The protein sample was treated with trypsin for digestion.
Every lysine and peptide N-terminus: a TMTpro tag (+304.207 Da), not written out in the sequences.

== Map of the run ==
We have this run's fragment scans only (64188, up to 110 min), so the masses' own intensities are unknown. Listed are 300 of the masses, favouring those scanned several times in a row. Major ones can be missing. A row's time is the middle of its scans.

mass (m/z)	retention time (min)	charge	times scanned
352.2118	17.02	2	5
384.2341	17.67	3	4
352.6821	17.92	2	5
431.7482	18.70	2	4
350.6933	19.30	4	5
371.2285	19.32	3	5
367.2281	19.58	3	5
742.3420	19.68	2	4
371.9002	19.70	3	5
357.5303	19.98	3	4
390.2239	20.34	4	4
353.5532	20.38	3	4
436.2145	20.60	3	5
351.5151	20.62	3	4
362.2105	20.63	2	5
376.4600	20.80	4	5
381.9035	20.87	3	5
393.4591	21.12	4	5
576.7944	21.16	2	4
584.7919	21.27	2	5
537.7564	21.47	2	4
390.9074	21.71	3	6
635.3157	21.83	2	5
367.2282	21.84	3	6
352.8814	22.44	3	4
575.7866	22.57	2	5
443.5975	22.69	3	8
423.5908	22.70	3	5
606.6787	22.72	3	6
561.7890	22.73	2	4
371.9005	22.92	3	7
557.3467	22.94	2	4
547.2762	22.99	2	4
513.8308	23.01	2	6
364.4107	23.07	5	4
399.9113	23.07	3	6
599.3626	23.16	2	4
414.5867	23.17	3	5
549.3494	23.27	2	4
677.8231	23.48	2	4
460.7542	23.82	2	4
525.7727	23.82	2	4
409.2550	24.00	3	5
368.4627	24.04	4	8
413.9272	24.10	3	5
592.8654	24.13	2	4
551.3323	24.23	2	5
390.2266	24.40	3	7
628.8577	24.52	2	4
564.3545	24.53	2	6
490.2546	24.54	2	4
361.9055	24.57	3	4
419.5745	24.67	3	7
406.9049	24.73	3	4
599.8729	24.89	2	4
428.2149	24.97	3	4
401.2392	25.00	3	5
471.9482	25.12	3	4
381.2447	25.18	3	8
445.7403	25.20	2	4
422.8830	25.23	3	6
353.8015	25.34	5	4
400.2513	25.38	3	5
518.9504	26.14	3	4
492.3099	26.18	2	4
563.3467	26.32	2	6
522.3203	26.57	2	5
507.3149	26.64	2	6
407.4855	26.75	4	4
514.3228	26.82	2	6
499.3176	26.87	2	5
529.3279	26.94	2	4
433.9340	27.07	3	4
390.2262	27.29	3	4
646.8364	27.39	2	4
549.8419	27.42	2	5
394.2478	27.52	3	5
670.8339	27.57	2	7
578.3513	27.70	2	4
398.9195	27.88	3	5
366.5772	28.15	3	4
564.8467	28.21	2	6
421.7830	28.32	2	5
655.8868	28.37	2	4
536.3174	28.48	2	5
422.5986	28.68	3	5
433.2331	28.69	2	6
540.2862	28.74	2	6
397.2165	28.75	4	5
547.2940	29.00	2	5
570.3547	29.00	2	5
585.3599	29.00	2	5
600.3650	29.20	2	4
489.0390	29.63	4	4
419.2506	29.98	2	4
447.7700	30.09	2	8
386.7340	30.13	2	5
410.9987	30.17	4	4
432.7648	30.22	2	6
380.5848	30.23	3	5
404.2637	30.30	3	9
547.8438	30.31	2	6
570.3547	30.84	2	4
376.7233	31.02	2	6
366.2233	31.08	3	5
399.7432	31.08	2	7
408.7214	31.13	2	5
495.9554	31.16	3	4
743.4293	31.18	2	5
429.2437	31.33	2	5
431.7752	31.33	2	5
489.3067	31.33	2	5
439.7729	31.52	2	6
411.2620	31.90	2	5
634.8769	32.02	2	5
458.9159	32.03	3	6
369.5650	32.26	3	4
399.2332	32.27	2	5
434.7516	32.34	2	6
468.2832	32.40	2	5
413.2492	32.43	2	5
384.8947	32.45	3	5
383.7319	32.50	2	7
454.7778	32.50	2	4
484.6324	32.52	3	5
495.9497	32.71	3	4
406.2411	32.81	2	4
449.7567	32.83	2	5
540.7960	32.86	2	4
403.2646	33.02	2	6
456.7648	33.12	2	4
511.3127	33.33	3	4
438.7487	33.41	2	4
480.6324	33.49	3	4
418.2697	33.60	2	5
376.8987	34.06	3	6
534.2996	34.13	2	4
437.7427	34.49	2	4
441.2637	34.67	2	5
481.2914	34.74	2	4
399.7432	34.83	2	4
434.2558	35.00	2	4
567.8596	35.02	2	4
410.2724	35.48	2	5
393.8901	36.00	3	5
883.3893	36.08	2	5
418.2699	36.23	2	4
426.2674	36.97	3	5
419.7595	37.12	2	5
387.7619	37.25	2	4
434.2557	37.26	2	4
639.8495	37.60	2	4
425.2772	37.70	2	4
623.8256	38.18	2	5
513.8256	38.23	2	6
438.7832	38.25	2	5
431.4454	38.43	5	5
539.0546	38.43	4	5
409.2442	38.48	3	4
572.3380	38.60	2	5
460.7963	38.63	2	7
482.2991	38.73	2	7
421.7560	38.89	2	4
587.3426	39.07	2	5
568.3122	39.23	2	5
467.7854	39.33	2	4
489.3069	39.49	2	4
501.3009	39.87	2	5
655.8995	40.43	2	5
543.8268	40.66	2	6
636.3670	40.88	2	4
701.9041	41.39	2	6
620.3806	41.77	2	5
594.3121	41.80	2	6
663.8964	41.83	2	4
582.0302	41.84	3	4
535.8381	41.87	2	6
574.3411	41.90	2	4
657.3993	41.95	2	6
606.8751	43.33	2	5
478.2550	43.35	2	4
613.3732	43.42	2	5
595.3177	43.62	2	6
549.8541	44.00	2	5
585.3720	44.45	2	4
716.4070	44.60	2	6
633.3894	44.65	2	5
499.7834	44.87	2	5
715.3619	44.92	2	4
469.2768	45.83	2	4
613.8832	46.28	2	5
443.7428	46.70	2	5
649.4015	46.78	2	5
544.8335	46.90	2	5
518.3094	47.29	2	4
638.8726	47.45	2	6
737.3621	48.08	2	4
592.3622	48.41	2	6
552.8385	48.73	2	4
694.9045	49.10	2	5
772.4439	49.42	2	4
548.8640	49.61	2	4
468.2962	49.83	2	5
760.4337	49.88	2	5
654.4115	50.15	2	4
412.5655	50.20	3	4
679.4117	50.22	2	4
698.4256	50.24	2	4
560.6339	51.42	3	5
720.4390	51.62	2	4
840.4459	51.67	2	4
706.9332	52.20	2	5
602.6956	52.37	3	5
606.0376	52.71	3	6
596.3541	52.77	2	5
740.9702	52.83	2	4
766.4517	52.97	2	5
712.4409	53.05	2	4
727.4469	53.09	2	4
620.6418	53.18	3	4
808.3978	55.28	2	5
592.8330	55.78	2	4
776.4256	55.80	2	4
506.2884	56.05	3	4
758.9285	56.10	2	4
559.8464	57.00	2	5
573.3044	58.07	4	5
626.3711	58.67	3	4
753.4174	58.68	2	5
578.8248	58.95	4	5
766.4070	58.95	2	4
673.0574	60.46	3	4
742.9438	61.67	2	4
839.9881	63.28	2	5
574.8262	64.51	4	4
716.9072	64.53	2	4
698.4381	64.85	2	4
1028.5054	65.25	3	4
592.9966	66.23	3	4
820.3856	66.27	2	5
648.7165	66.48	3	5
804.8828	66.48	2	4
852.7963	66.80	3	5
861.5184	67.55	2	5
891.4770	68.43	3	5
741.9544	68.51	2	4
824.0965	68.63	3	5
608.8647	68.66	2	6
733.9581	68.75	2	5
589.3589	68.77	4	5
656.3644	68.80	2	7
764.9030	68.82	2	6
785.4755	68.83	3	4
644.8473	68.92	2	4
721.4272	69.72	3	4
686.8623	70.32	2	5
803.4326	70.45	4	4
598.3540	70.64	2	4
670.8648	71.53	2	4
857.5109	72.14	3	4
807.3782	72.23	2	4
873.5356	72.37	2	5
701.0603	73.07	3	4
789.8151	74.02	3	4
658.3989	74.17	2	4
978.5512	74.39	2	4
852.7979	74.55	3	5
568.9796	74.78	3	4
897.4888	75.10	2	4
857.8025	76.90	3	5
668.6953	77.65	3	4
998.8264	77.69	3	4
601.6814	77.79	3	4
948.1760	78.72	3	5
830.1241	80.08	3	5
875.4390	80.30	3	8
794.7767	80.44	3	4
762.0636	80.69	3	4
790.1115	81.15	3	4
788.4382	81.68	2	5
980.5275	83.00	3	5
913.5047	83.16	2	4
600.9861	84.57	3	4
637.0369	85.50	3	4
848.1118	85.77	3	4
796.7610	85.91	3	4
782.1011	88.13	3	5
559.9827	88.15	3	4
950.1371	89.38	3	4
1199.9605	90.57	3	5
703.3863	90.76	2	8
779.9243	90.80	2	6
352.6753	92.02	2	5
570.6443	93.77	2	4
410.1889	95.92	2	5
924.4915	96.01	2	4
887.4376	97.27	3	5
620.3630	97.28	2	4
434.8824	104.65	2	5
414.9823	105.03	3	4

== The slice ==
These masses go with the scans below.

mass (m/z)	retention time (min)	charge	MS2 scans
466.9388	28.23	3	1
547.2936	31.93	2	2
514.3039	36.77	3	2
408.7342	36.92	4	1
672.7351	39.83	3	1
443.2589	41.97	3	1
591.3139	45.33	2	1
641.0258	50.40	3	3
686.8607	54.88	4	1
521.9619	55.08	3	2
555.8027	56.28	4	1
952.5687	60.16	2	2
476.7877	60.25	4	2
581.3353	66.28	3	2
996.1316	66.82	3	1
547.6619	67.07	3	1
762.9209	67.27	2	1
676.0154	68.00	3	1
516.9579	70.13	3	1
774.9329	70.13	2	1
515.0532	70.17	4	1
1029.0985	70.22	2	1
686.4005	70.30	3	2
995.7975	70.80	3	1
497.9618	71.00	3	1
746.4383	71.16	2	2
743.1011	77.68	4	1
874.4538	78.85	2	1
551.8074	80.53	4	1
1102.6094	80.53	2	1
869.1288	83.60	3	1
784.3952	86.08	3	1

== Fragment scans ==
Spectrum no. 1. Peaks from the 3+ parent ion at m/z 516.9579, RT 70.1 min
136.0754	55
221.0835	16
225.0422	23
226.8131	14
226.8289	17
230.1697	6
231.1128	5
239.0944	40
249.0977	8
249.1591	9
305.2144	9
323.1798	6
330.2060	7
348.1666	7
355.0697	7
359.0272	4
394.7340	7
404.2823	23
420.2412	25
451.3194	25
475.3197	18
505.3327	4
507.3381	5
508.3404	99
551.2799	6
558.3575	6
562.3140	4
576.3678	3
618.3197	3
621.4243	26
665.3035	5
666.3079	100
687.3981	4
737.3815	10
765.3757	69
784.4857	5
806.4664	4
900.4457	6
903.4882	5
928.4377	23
Peak annotations: 451.3194 is y1 +K | 508.3404 is y2 +G | 621.4243 is y3 +L | 784.4857 is y4 +Y | 420.2412 is b1 +N[Deamidated] | 551.2799 is b2 +M | 666.3079 is b3 +D | 765.3757 is b4 +V | 928.4377 is b5 +Y | 737.3815 is a4 | 900.4457 is a5 | 136.0754 is Y immonium | 305.2144 is whole tag
Call: N[Deamidated]MDVYLGK, 0.99

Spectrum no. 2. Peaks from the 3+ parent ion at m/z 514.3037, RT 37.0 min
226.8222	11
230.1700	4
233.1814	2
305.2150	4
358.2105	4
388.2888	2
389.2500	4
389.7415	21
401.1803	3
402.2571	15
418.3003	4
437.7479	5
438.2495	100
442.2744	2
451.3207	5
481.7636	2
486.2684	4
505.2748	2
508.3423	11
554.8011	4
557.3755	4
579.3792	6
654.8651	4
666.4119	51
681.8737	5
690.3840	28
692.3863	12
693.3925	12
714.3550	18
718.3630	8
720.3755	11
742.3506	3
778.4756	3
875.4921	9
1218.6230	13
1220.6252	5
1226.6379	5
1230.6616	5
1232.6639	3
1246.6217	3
Peak annotations: 451.3207 is y1 +K | 508.3423 is y2 +G | 579.3792 is y3 +A | 666.4119 is y4 +S | 418.3003 is b1 +L | 875.4921 is b5 | 438.2495 is b5++ | 481.7636 is b6++ +S | 557.3755 is b2-NH3 | 305.2150 is whole tag
Call: LREGN[Deamidated]SAGK, 0.98

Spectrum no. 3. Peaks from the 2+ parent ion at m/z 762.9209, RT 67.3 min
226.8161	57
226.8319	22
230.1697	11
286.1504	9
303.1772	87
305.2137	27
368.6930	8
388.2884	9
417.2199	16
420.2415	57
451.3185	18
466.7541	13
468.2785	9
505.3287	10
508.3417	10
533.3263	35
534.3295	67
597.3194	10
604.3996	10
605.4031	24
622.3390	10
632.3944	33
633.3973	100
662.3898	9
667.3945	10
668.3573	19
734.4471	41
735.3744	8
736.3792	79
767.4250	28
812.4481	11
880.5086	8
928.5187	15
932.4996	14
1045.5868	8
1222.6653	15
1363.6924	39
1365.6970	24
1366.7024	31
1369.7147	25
Peak annotations: 303.1772 is y2 +QR | 928.5187 is y8 | 468.2785 is b1 +Y | 597.3194 is b2 +E | 668.3573 is b3 +A | 767.4250 is b4 +V | 880.5086 is b5 +L | 1222.6653 is b8 +NLD | 286.1504 is y2-NH3 | 420.2415 is y7-H2O++ | 305.2137 is whole tag
Call: YEAVLNLDQR, 0.99

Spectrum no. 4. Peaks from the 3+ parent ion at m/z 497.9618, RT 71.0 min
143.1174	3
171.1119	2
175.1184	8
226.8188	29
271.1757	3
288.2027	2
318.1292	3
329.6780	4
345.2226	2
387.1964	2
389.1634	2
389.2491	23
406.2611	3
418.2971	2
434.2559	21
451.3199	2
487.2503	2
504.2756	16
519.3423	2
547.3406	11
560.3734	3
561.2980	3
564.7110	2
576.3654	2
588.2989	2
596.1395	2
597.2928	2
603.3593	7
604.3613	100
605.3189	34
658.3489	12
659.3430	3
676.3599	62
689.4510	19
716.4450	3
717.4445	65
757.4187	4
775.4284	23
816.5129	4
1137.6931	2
Peak annotations: 175.1184 is y1 +R | 288.2027 is y2 +L | 389.2491 is y3 +T | 504.2756 is y4 +D | 605.3189 is y5 +T | 676.3599 is y6 +A | 775.4284 is y7 +V | 434.2559 is b1 +E | 547.3406 is b2 +L | 604.3613 is b3 +G | 717.4445 is b4 +L | 816.5129 is b5 +V | 271.1757 is y2-NH3 | 487.2503 is y4-NH3 | 588.2989 is y5-NH3 | 658.3489 is y6-H2O | 329.6780 is y6-H2O++ | 757.4187 is y7-H2O | 406.2611 is a1 | 519.3423 is a2 | 576.3654 is a3 | 689.4510 is a4 | 143.1174 is internal LG-CO | 171.1119 is internal LG | 318.1292 is internal TDT | 389.1634 is internal ATDT
Call: ELGLVATDTLR, 0.99

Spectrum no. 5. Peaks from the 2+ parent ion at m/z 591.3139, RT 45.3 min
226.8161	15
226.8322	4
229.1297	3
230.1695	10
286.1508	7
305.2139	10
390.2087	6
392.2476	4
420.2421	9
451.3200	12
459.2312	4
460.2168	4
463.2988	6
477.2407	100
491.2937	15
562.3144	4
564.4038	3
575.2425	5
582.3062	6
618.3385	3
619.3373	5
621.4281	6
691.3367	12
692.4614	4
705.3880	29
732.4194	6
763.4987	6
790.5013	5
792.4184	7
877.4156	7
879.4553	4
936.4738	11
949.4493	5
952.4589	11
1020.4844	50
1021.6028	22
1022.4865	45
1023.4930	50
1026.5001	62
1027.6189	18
Peak annotations: 390.2087 is y4 | 477.2407 is y5 +S | 691.3367 is y7 +VD | 491.2937 is b1 +W | 705.3880 is b3 +VD | 792.4184 is b4 +S | 879.4553 is b5 +S | 936.4738 is b6 +G | 229.1297 is y2-NH3 | 286.1508 is y3-NH3 | 459.2312 is y5-H2O | 460.2168 is y5-NH3 | 575.2425 is y6-NH3 | 463.2988 is a1 | 582.3062 is precursor-H2O++ | 305.2139 is whole tag
Call: WVDSSGAR, 0.99

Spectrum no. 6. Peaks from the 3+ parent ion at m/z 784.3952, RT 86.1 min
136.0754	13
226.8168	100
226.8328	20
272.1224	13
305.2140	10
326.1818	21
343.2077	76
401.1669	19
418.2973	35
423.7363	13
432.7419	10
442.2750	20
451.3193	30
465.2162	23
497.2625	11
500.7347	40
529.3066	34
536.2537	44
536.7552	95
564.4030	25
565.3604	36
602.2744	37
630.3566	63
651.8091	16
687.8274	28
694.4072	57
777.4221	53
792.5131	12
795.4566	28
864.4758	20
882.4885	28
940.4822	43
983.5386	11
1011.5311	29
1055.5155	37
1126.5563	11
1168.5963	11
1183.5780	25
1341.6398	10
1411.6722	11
Peak annotations: 343.2077 is y3 +PAR | 442.2750 is y4 +V | 529.3066 is y5 +S | 630.3566 is y6 +T | 777.4221 is y7 +F | 940.4822 is y8 +Y | 1055.5155 is y9 +D | 1168.5963 is y10 +L | 418.2973 is b1 +L | 565.3604 is b2 +F | 694.4072 is b3 +E | 795.4566 is b4 +T | 882.4885 is b5 +S | 1011.5311 is b6 +E | 1126.5563 is b7 +N[Deamidated] | 1183.5780 is b8 +G | 1411.6722 is b10 +LD | 326.1818 is y3-NH3 | 864.4758 is b5-H2O | 983.5386 is a6 | 401.1669 is internal N[Deamidated]GLD | 136.0754 is Y immonium | 305.2140 is whole tag
Call: LFETSEN[Deamidated]GLDYFTSVPAR, 0.99

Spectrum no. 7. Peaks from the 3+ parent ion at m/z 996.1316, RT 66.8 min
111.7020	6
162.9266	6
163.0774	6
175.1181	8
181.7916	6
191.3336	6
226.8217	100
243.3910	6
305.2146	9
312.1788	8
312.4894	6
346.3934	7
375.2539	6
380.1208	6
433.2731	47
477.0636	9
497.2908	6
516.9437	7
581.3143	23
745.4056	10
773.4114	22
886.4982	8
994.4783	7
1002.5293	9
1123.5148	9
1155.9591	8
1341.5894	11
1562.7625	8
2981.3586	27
Peak annotations: 175.1181 is y1 +R | 312.1788 is y2 +H | 581.3143 is y5 +PTA | 994.4783 is y9 | 1123.5148 is y10 +E | 1341.5894 is y12 +SM | 433.2731 is b1 +Q | 773.4114 is b4 +PQD | 886.4982 is b5 +I | 305.2146 is whole tag
Call: QPQDIDTM[Oxidation]FTFSMEGNNQPTAHR picked at isotope +1, 0.85; alternatively QPQDIDTMFTFSM[Oxidation]EGNNQPTAHR picked at isotope +1, 0.05
Same sequence; the site is what is uncertain.

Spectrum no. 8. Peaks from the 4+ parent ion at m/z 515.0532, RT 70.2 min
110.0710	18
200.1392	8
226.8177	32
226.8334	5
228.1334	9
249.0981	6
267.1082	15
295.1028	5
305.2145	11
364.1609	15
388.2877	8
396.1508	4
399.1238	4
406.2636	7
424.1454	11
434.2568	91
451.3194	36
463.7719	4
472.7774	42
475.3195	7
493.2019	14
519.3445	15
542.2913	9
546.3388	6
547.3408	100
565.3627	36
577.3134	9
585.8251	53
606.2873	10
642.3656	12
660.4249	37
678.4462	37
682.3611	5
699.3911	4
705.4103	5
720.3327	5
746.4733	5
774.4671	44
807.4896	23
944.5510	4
Peak annotations: 451.3194 is y1 +K | 565.3627 is y2 +N | 678.4462 is y3 +L | 807.4896 is y4 +E | 944.5510 is y5 +H | 472.7774 is y5++ | 585.8251 is y7++ +PE | 642.3656 is y8++ +L | 699.3911 is y9++ +N | 434.2568 is b1 +E | 547.3408 is b2 +I | 660.4249 is b3 +L | 774.4671 is b4 +N | 463.7719 is y5-H2O++ | 577.3134 is y7-NH3++ | 406.2636 is a1 | 519.3445 is a2 | 746.4733 is a4 | 200.1392 is internal LN-CO | 228.1334 is internal LN | 249.0981 is internal EH-H2O | 267.1082 is internal EH | 364.1609 is internal PEH | 396.1508 is internal EHE | 493.2019 is internal PEHE | 606.2873 is internal PEHEL | 720.3327 is internal PEHELN | 110.0710 is H immonium | 305.2145 is whole tag
Call: EILNLPEHELNK, 0.99

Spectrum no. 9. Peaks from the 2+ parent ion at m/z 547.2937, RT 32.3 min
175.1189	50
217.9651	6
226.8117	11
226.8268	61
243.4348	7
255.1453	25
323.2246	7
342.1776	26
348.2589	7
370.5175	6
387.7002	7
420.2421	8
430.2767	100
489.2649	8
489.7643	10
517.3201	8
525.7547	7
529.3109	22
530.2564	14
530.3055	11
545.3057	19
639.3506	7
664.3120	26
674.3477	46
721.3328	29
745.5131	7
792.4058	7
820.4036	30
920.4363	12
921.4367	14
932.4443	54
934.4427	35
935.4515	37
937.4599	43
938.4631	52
Peak annotations: 175.1189 is y1 +R | 430.2767 is y4 +GVV | 545.3057 is y5 +D | 674.3477 is y6 +E | 420.2421 is b1 +D | 664.3120 is b3 +ED | 721.3328 is b4 +G | 820.4036 is b5 +V | 792.4058 is a5
Call: DEDGVVR, 0.99

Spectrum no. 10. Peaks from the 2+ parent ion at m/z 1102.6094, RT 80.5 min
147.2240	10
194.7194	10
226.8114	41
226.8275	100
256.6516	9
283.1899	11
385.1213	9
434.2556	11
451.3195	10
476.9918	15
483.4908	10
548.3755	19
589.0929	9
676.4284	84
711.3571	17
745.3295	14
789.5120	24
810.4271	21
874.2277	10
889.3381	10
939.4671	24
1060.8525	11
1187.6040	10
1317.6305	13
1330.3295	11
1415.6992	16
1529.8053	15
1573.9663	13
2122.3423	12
Peak annotations: 451.3195 is y1 +K | 676.4284 is y4 +PAG | 789.5120 is y5 +L | 434.2556 is b1 +E | 711.3571 is b3 +NY | 810.4271 is b4 +V | 939.4671 is b5 +E | 1187.6040 is b7 +FT | 1415.6992 is b9 +EV
Call: ENYVEFTEVLPAGK, 0.99

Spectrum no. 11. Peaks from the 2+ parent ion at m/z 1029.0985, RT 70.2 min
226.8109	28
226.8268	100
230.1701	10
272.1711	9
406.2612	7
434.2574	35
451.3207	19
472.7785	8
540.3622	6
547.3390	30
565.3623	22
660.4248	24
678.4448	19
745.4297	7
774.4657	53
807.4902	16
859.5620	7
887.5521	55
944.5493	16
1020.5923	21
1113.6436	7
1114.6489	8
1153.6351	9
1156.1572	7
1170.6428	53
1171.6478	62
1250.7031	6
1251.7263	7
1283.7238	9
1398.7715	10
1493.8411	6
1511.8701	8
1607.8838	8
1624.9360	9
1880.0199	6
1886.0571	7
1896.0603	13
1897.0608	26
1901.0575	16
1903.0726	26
The same neutral mass as scan 8, at another charge and at about the same time. Recurring here: that scan's b2, b3, b4, y1, y2, y3, y4 and y5.
Peak annotations: 451.3207 is y1 +K | 565.3623 is y2 +N | 678.4448 is y3 +L | 807.4902 is y4 +E | 944.5493 is y5 +H | 1170.6428 is y7 +PE | 1283.7238 is y8 +L | 434.2574 is b1 +E | 547.3390 is b2 +I | 660.4248 is b3 +L | 774.4657 is b4 +N | 887.5521 is b5 +L | 1113.6436 is b7 +PE | 1250.7031 is b8 +H | 1493.8411 is y10-NH3 | 406.2612 is a1 | 859.5620 is a5 | 1020.5923 is precursor-NH3++ | 1114.6489 is b7 iso1 | 1171.6478 is y7 iso1
Call: EILNLPEHELNK, 0.99

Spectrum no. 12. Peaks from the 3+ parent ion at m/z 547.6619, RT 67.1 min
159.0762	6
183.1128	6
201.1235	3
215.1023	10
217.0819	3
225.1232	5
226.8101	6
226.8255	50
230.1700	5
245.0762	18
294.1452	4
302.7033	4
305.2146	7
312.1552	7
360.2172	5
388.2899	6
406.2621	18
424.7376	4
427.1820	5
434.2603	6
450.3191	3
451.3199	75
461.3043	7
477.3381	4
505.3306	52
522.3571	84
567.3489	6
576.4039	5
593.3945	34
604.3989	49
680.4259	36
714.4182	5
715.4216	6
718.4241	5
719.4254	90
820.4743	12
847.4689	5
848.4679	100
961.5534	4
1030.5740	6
Peak annotations: 451.3199 is y1 +K | 522.3571 is y2 +A | 593.3945 is y3 +A | 680.4259 is y4 +S | 406.2621 is b1 +T | 505.3306 is b2 +V | 604.3989 is b3 +V | 719.4254 is b4 +D | 848.4679 is b5 +E | 961.5534 is b6 +L | 1030.5740 is b7-H2O | 477.3381 is a2 | 576.4039 is a3 | 820.4743 is a5 | 159.0762 is internal SA | 183.1128 is internal LS-H2O | 201.1235 is internal LS | 215.1023 is internal VD | 217.0819 is internal DE-CO | 245.0762 is internal DE | 305.2146 is whole tag
Call: TVVDELSAAK, 0.99

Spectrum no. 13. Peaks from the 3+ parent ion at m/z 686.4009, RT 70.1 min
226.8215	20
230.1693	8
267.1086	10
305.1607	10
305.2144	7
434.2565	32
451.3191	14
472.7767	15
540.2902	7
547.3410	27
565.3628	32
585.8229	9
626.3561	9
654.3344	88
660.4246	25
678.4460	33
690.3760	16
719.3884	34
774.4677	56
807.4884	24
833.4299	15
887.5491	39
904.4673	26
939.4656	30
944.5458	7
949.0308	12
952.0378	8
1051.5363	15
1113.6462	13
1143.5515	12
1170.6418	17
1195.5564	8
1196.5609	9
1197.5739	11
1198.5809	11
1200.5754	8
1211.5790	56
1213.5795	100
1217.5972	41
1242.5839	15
The same neutral mass as scan 11, in a different charge state and at about the same time. Shared peaks include that scan's b5, b7, y1, y2, y3, y4, y5 and y7.
Peak annotations: 451.3191 is y1 +K | 565.3628 is y2 +N | 678.4460 is y3 +L | 807.4884 is y4 +E | 944.5458 is y5 +H | 472.7767 is y5++ | 1170.6418 is y7 +PE | 585.8229 is y7++ | 434.2565 is b1 +E | 547.3410 is b2 +I | 660.4246 is b3 +L | 774.4677 is b4 +N | 887.5491 is b5 +L | 1113.6462 is b7 +PE | 690.3760 is b9++ +HE | 305.2144 is whole tag
Call: EILNLPEHELNK, 0.99
Further peaks fit a co-eluting peptide: EGLDNAFFR (2+, m/z 686.86): 540.2902 is y4 | 654.3344 is y5 | 719.3884 is b4 | 833.4299 is b5 | 904.4673 is b6 | 939.4656 is y8 | 1051.5363 is b7

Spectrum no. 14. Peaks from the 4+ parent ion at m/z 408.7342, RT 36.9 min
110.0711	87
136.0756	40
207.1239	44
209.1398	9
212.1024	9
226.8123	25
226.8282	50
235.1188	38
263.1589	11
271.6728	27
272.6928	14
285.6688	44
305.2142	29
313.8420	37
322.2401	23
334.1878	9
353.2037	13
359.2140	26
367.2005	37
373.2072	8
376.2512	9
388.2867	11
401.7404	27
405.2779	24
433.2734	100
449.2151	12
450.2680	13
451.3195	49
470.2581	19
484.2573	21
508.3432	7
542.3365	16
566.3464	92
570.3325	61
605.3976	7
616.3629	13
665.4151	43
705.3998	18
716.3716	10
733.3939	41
Peak annotations: 451.3195 is y1 +K | 566.3464 is y2 +D | 665.4151 is y3 +V | 401.7404 is y4++ +H | 450.2680 is y5++ +P | 433.2734 is b1 +Q | 570.3325 is b2 +H | 285.6688 is b2++ | 733.3939 is b3 +Y | 367.2005 is b3++ | 484.2573 is b5++ +PH | 716.3716 is b3-NH3 | 405.2779 is a1 | 542.3365 is a2 | 705.3998 is a3 | 207.1239 is internal PH-CO | 235.1188 is internal PH | 334.1878 is internal PHV | 449.2151 is internal PHVD | 110.0711 is H immonium | 136.0756 is Y immonium | 305.2142 is whole tag
Call: QHYPHVDK, 0.99

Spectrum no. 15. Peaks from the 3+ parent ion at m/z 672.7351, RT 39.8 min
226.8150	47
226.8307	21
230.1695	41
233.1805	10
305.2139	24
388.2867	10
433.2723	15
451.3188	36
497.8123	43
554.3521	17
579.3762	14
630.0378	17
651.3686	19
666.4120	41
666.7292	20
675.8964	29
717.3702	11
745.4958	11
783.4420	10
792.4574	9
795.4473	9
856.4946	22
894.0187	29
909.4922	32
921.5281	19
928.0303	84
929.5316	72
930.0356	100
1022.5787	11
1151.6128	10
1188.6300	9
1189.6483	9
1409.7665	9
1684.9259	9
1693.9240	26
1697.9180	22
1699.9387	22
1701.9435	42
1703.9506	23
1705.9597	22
Peak annotations: 451.3188 is y1 +K | 579.3762 is y2 +Q | 666.4120 is y3 +S | 795.4473 is y4 +E | 909.4922 is y5 +N | 1022.5787 is y6 +I | 1151.6128 is y7 +E | 792.4574 is y8++ +K | 433.2723 is b1 +Q | 497.8123 is b3++ +KE | 554.3521 is b4++ +I | 675.8964 is b6++ +NE | 783.4420 is b8++ +SQ | 666.7292 is precursor-H2O+++ | 305.2139 is whole tag
Call: QKEINESQK, 0.99

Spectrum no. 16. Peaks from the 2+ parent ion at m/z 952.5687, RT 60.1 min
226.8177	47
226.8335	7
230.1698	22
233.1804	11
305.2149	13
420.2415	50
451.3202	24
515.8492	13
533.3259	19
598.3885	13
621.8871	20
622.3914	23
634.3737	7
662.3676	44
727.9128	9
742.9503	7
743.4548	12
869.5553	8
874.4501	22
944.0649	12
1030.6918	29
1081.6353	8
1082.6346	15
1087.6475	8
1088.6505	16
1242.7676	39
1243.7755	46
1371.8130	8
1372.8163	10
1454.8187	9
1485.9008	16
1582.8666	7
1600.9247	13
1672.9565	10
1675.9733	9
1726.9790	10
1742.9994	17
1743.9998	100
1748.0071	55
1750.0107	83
Peak annotations: 451.3202 is y1 +K | 598.3885 is y2 +F | 1030.6918 is y3 +K | 1242.7676 is y5 +PD | 621.8871 is y5++ | 1371.8130 is y6 +E | 742.9503 is y7++ +I | 420.2415 is b1 +D | 533.3259 is b2 +I | 662.3676 is b3 +E | 874.4501 is b5 +PD | 634.3737 is a3 | 944.0649 is precursor-NH3++ | 305.2149 is whole tag | 622.3914 is y5++ iso1 | 743.4548 is y7++ iso1 | 1243.7755 is y5 iso1 | 1372.8163 is y6 iso1
Call: DIEPDKFK, 0.99

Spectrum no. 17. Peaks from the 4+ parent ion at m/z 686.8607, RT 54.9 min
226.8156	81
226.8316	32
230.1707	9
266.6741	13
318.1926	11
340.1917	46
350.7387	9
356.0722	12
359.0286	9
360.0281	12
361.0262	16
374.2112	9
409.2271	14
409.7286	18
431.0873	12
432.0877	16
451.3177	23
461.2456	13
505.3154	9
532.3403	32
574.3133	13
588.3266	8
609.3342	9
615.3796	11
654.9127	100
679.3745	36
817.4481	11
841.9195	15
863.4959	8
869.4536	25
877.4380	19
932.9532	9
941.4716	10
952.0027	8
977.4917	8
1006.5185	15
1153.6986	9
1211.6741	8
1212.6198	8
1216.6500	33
Peak annotations: 869.4536 is y9 | 1006.5185 is y10 +H | 1216.6500 is y12 +PL | 841.9195 is y16++ | 877.4380 is y17++ +A | 941.4716 is y18++ +Q | 532.3403 is b2 +VQ | 679.3745 is b3 +M[Oxidation] | 863.4959 is b5 +LA | 932.9532 is y18-NH3++ | 615.3796 is b3-CH4SO
Call: VQM[Oxidation]LAQAAEEHPLHGGTGIAHTR, 0.90

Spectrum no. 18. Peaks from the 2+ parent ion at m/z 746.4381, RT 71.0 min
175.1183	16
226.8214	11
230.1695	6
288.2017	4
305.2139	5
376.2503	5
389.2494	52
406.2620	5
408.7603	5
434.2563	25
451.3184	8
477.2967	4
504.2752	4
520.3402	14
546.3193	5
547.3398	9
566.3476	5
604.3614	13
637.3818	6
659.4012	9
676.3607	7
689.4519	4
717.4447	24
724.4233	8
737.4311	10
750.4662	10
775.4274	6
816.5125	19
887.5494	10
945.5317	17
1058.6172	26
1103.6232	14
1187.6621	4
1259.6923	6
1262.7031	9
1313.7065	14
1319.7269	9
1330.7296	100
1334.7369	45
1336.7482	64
Same neutral mass as scan 4, at another charge and at about the same time. The peaks in common include that scan's b4, b5, y1, y2, y3, y4, y6 and y7.
Peak annotations: 175.1183 is y1 +R | 288.2017 is y2 +L | 389.2494 is y3 +T | 504.2752 is y4 +D | 676.3607 is y6 +AT | 775.4274 is y7 +V | 945.5317 is y9 +GL | 1058.6172 is y10 +L | 434.2563 is b1 +E | 547.3398 is b2 +L | 604.3614 is b3 +G | 717.4447 is b4 +L | 816.5125 is b5 +V | 887.5494 is b6 +A | 1103.6232 is b8 +TD | 406.2620 is a1 | 689.4519 is a4 | 737.4311 is precursor-H2O++ | 305.2139 is whole tag
Call: ELGLVATDTLR, 0.99

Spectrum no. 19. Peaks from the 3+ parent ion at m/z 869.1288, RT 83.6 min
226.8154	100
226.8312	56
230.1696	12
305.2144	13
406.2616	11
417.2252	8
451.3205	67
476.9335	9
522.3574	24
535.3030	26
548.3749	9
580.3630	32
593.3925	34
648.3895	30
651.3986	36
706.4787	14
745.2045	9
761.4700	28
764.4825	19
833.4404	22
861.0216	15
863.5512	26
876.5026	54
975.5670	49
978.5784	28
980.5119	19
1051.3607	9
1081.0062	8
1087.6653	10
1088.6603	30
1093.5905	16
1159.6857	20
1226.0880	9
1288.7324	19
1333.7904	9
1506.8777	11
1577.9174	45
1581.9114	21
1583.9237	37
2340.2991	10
Peak annotations: 451.3205 is y1 +K | 522.3574 is y2 +A | 593.3925 is y3 +A | 706.4787 is y4 +L | 833.4404 is b5 | 980.5119 is b6 +F | 1093.5905 is b7 +L | 305.2144 is whole tag
Call: QGSQQFLNEDFSDVLAAK, 0.90

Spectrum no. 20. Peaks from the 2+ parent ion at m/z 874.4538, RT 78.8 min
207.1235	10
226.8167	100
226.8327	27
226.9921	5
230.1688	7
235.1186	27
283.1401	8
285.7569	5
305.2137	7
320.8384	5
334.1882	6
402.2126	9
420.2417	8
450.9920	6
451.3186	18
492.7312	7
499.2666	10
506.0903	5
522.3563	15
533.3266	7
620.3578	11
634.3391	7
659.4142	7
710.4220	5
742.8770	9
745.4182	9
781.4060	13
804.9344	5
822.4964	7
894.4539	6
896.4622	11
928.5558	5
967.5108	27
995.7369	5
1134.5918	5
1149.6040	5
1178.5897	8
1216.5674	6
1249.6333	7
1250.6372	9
Peak annotations: 402.2126 is y3 +HVF | 499.2666 is y4 +P | 781.4060 is y7 +PNA | 420.2417 is b1 +D | 533.3266 is b2 +I | 620.3578 is b3 +S | 896.4622 is b5 +FE | 967.5108 is b6 +A | 1178.5897 is b8 +PN | 1249.6333 is b9 +A | 283.1401 is internal APN | 334.1882 is internal PHV | 305.2137 is whole tag | 1250.6372 is b9 iso1
Call: DISFEAPNAPHVF, 0.99

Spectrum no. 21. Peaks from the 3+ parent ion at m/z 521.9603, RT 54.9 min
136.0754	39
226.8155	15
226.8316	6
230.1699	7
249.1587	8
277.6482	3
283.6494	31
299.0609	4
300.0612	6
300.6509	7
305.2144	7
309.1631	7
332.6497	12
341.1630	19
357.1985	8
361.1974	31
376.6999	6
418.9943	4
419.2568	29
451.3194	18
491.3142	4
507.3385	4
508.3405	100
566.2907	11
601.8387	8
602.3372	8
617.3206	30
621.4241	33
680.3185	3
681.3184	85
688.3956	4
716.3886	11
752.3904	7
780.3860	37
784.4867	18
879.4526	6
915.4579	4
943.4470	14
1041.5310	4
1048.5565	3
Relative to scan 1, this peptide measures about 15.01 Da heavier. The peaks in common include scan 1's y1, y2, y3 and y4. Moved by the same mass: scan 1's b2 to 566.2907, b3 to 681.3184, b4 to 780.3860, b5 to 943.4470.
Peak annotations: 451.3194 is y1 +K | 508.3405 is y2 +G | 621.4241 is y3 +L | 784.4867 is y4 +Y | 419.2568 is b1 +N | 566.2907 is b2 +M[Oxidation] | 681.3184 is b3 +D | 780.3860 is b4 +V | 943.4470 is b5 +Y | 491.3142 is y2-NH3 | 617.3206 is b3-CH4SO | 716.3886 is b4-CH4SO | 879.4526 is b5-CH4SO | 752.3904 is a4 | 915.4579 is a5 | 136.0754 is Y immonium | 305.2144 is whole tag
Call: NM[Oxidation]DVYLGK, 0.99

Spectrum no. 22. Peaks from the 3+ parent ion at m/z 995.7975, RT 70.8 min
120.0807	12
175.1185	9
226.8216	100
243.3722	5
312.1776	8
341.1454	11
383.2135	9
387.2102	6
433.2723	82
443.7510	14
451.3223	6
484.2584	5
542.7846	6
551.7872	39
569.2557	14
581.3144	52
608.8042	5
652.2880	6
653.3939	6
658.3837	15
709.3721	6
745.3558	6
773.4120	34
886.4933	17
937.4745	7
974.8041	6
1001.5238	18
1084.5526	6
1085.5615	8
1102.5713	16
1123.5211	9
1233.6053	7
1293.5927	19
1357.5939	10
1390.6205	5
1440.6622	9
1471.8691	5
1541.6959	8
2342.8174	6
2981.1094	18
Peak annotations: 175.1185 is y1 +R | 312.1776 is y2 +H | 383.2135 is y3 +A | 484.2584 is y4 +T | 581.3144 is y5 +P | 709.3721 is y6 +Q | 1123.5211 is y10 | 1357.5939 is y12 +SM[Oxidation] | 433.2723 is b1 +Q | 658.3837 is b3 +PQ | 773.4120 is b4 +D | 886.4933 is b5 +I | 1001.5238 is b6 +D | 1102.5713 is b7 +T | 1233.6053 is b8 +M | 1293.5927 is y12-CH4SO | 1440.6622 is y13-CH4SO | 1084.5526 is b7-H2O | 341.1454 is internal PQD | 569.2557 is internal PQDID | 120.0807 is F immonium | 1085.5615 is b7-H2O iso1
Call: QPQDIDTMFTFSM[Oxidation]EGNNQPTAHR, 0.99

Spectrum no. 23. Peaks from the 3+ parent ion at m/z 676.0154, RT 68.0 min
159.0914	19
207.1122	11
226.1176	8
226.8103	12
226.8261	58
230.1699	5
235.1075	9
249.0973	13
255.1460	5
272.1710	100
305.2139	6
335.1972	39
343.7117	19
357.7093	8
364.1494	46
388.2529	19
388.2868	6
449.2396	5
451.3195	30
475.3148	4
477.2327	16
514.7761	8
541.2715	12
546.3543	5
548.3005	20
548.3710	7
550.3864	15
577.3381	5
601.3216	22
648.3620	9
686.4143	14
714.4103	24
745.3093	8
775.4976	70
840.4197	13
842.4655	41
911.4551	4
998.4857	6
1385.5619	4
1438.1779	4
Peak annotations: 272.1710 is y2 +PR | 541.2715 is y5 +PGD | 840.4197 is y8 +GIE | 911.4551 is y9 +A | 998.4857 is y10 +S | 601.3216 is b3 +AD[Dehydrated]Q | 714.4103 is b4 +I | 842.4655 is b5 +Q | 255.1460 is y2-NH3 | 686.4143 is a4 | 159.0914 is W immonium | 305.2139 is whole tag
Call: AD[Dehydrated]QIQWSAGIEPGDPR, 0.85

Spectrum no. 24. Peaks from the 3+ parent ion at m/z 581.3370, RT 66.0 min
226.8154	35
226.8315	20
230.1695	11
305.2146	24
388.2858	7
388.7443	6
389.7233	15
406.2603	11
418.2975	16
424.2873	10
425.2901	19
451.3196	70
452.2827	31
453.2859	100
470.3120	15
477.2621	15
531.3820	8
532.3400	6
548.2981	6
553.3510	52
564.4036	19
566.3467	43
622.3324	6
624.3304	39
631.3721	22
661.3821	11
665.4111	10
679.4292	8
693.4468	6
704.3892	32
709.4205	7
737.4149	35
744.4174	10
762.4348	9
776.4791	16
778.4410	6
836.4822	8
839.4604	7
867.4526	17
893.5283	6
Peak annotations: 451.3196 is y1 +K | 566.3467 is y2 +D | 679.4292 is y3 +L | 776.4791 is y4 +P | 388.7443 is y4++ | 477.2621 is b2 +GD | 548.2981 is b3 +A | 704.3892 is b5 +VG | 867.4526 is b6 +Y | 839.4604 is a6 | 305.2146 is whole tag
Call: GDAVGYVPLDK, 0.99

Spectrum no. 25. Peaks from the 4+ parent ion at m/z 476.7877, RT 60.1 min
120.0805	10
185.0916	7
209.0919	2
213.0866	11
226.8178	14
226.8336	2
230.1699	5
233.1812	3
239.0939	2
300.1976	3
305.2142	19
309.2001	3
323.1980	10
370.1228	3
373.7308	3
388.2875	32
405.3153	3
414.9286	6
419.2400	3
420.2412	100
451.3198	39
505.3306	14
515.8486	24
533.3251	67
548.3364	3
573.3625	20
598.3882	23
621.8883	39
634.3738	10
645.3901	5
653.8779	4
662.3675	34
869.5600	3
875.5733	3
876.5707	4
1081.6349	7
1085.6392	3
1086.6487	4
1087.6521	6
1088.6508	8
Same neutral mass as scan 16, at another charge and at about the same time. Shared peaks include scan 16's b1, b2, b3, y1, y2 and y5++.
Peak annotations: 451.3198 is y1 +K | 598.3882 is y2 +F | 515.8486 is y3++ +K | 573.3625 is y4++ +D | 621.8883 is y5++ +P | 414.9286 is y5+++ | 420.2412 is b1 +D | 533.3251 is b2 +I | 662.3675 is b3 +E | 653.8779 is b6++ +PDK | 505.3306 is a2 | 634.3738 is a3 | 185.0916 is internal PD-CO | 213.0866 is internal PD | 548.3364 is internal DK | 645.3901 is internal PDK | 120.0805 is F immonium | 305.2142 is whole tag
Call: DIEPDKFK, 0.99

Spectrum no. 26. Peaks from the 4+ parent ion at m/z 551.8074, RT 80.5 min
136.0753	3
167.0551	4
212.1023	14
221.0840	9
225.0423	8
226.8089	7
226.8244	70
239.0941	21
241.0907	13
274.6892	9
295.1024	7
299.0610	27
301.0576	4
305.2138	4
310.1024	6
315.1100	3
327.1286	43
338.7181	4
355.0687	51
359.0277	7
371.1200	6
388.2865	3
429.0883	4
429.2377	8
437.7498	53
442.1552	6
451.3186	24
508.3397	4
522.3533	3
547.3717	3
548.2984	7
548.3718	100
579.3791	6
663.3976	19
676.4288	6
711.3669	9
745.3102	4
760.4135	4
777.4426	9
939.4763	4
The same neutral mass as scan 10, in a different charge state and at about the same time. The peaks in common include that scan's b3, b5, y1 and y4.
Peak annotations: 451.3186 is y1 +K | 508.3397 is y2 +G | 579.3791 is y3 +A | 676.4288 is y4 +P | 338.7181 is y4++ | 548.2984 is b2 +EN | 711.3669 is b3 +Y | 939.4763 is b5 +VE | 136.0753 is Y immonium | 305.2138 is whole tag
Call: ENYVEFTEVLPAGK, 0.90

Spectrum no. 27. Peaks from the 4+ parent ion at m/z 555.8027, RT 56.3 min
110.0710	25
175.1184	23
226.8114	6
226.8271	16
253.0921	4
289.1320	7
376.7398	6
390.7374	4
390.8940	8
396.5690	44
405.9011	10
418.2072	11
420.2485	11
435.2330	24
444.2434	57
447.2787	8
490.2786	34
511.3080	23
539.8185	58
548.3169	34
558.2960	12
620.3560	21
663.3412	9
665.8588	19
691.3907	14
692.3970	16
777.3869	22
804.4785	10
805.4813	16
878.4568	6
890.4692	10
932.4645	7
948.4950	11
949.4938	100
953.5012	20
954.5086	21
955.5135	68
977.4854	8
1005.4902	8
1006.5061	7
Peak annotations: 175.1184 is y1 +R | 435.2330 is y3 +PY | 548.3169 is y4 +L | 663.3412 is y5 +D | 777.3869 is y6 +N | 890.4692 is y7 +I | 1005.4902 is y8 +D | 390.7374 is b4++ | 447.2787 is b5++ +L | 511.3080 is b6++ +Q | 539.8185 is b7++ +G | 405.9011 is b8+++ +H | 665.8588 is b9++ +D | 444.2434 is b9+++ | 558.2960 is b12+++ +IND | 418.2072 is y3-NH3 | 253.0921 is internal HD | 110.0710 is H immonium
Call: RGYVLQGHDINDLPYR, 0.99
Further peaks fit a co-eluting peptide: TVDALMR (2+, m/z 555.32): 490.2786 is y4 | 620.3560 is b3 | 691.3907 is b4 | 804.4785 is b5

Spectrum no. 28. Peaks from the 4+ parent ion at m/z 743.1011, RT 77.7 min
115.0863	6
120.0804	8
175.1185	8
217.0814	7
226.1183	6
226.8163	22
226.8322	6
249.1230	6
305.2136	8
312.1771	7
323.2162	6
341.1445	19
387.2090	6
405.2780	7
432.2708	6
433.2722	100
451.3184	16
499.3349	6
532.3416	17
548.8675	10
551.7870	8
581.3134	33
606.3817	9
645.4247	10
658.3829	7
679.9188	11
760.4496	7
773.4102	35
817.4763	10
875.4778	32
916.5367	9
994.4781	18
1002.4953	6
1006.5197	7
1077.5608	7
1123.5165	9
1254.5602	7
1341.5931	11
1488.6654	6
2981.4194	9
Against scan 22, this peptide measures about 16.00 Da lighter. Recurring here: scan 22's b1, b3, b4, y1, y2, y5 and y10. Moved by the same mass: scan 22's y12 to 1341.5931.
Peak annotations: 175.1185 is y1 +R | 312.1771 is y2 +H | 581.3134 is y5 +PTA | 994.4781 is y9 | 1123.5165 is y10 +E | 1254.5602 is y11 +M | 1341.5931 is y12 +S | 1488.6654 is y13 +F | 433.2722 is b1 +Q | 658.3829 is b3 +PQ | 773.4102 is b4 +D | 405.2780 is a1 | 217.0814 is internal DT | 226.1183 is internal PQ | 249.1230 is internal FT | 341.1445 is internal PQD | 120.0804 is F immonium | 305.2136 is whole tag
Call: QPQDIDTMFTFSMEGNNQPTAHR, 0.99
Further peaks fit a co-eluting peptide: QVIDDMATDATM[Oxidation]FDVNKK (4+, m/z 743.40): 451.3184 is y1 | 532.3416 is b2 | 645.4247 is b3 | 760.4496 is b4 | 875.4778 is b5 | 1006.5197 is b6 | 1077.5608 is b7

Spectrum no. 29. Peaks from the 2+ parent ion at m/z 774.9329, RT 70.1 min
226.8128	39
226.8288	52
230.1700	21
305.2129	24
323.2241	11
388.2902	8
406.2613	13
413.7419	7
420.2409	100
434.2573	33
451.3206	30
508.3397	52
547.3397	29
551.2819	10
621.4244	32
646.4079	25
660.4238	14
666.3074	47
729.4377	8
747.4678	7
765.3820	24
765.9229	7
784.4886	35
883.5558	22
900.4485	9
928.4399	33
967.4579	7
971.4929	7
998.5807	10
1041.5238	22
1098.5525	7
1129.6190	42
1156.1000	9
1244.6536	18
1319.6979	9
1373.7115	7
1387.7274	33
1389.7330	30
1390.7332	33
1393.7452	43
The same neutral mass as scan 1, in a different charge state and at about the same time. Recurring here: that scan's b2, b3, b4, b5, y1, y2, y3 and y4.
Peak annotations: 451.3206 is y1 +K | 508.3397 is y2 +G | 621.4244 is y3 +L | 784.4886 is y4 +Y | 883.5558 is y5 +V | 998.5807 is y6 +D | 1129.6190 is y7 +M | 420.2409 is b1 +N[Deamidated] | 551.2819 is b2 +M | 666.3074 is b3 +D | 765.3820 is b4 +V | 928.4399 is b5 +Y | 1041.5238 is b6 +L | 1098.5525 is b7 +G | 900.4485 is a5 | 765.9229 is precursor-H2O++ | 305.2129 is whole tag
Call: N[Deamidated]MDVYLGK, 0.99

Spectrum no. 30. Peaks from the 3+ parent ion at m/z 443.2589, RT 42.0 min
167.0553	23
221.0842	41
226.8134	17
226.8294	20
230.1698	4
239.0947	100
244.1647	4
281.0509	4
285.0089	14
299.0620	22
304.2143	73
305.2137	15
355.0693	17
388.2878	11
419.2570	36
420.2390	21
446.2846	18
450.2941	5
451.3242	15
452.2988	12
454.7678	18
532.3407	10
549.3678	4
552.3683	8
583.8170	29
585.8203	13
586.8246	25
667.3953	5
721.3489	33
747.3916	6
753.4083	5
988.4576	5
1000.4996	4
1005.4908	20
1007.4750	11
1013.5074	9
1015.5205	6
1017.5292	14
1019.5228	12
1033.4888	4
Peak annotations: no ion series assigned
Call: no reliable match

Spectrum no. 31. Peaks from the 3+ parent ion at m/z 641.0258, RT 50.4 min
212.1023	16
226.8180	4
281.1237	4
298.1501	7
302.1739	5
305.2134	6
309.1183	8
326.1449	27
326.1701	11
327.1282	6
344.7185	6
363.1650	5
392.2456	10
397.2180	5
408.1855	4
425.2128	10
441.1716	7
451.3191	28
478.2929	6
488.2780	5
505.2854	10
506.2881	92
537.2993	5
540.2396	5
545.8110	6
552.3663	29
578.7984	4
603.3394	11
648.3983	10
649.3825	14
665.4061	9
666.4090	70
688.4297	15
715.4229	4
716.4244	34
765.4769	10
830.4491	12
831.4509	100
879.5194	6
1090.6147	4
Peak annotations: 451.3191 is y1 +K | 552.3663 is y2 +T | 666.4090 is y3 +N | 765.4769 is y4 +V | 879.5194 is y5 +N | 1090.6147 is y7 +PN | 545.8110 is y7++ | 392.2456 is b1 +S | 506.2881 is b2 +N | 603.3394 is b3 +P | 716.4244 is b4 +I | 831.4509 is b5 +D | 648.3983 is y3-H2O | 649.3825 is y3-NH3 | 537.2993 is y7-NH3++ | 488.2780 is b2-H2O | 478.2929 is a2 | 688.4297 is a4 | 212.1023 is internal NP | 326.1449 is internal PNN | 326.1701 is internal PID | 327.1282 is internal DPN | 425.2128 is internal PNNV | 441.1716 is internal DPNN | 305.2134 is whole tag
Call: SNPIDPNNVNTK, 0.99

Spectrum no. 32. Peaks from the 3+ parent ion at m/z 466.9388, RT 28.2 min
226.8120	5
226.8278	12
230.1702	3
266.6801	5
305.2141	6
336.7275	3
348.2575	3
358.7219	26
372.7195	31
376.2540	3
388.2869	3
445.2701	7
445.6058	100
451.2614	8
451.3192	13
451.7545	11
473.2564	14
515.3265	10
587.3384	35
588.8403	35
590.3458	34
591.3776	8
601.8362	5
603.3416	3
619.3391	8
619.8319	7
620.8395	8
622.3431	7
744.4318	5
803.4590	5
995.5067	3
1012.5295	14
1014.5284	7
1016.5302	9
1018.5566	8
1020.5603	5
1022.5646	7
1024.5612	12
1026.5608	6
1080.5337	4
Peak annotations: 451.3192 is y1 +K | 376.2540 is b1 +A | 266.6801 is b2++ +R | 744.4318 is b4 +PD | 372.7195 is b4++ | 591.3776 is y3-CH4SO | 803.4590 is y5-CH4SO | 515.3265 is b2-NH3 | 348.2575 is a1 | 445.6058 is precursor-CH4SO+++ | 305.2141 is whole tag
Call: ARPDGM[Oxidation]K, 0.90

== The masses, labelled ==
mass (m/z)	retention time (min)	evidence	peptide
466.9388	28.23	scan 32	ARPDGM[Oxidation]K
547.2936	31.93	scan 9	DEDGVVR
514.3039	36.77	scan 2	LREGN[Deamidated]SAGK
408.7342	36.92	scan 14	QHYPHVDK
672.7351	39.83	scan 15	QKEINESQK
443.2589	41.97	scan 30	unknown
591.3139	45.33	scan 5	WVDSSGAR
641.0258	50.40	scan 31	SNPIDPNNVNTK
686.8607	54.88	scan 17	VQM[Oxidation]LAQAAEEHPLHGGTGIAHTR
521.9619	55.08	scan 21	NM[Oxidation]DVYLGK
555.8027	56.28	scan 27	RGYVLQGHDINDLPYR
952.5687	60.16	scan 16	DIEPDKFK
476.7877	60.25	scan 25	DIEPDKFK
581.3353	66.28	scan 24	GDAVGYVPLDK
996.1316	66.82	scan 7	QPQDIDTM[Oxidation]FTFSMEGNNQPTAHR picked at isotope +1 (site uncertain)
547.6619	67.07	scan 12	TVVDELSAAK
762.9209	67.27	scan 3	YEAVLNLDQR
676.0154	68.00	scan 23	AD[Dehydrated]QIQWSAGIEPGDPR
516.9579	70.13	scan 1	N[Deamidated]MDVYLGK
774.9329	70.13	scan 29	N[Deamidated]MDVYLGK
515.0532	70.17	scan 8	EILNLPEHELNK
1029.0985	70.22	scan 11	EILNLPEHELNK
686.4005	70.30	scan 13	EILNLPEHELNK
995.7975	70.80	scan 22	QPQDIDTMFTFSM[Oxidation]EGNNQPTAHR
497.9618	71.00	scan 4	ELGLVATDTLR
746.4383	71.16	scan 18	ELGLVATDTLR
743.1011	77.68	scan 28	QPQDIDTMFTFSMEGNNQPTAHR
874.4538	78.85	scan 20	DISFEAPNAPHVF
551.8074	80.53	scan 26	ENYVEFTEVLPAGK
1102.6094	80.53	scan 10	ENYVEFTEVLPAGK
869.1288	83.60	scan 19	QGSQQFLNEDFSDVLAAK
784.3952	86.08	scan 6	LFETSEN[Deamidated]GLDYFTSVPAR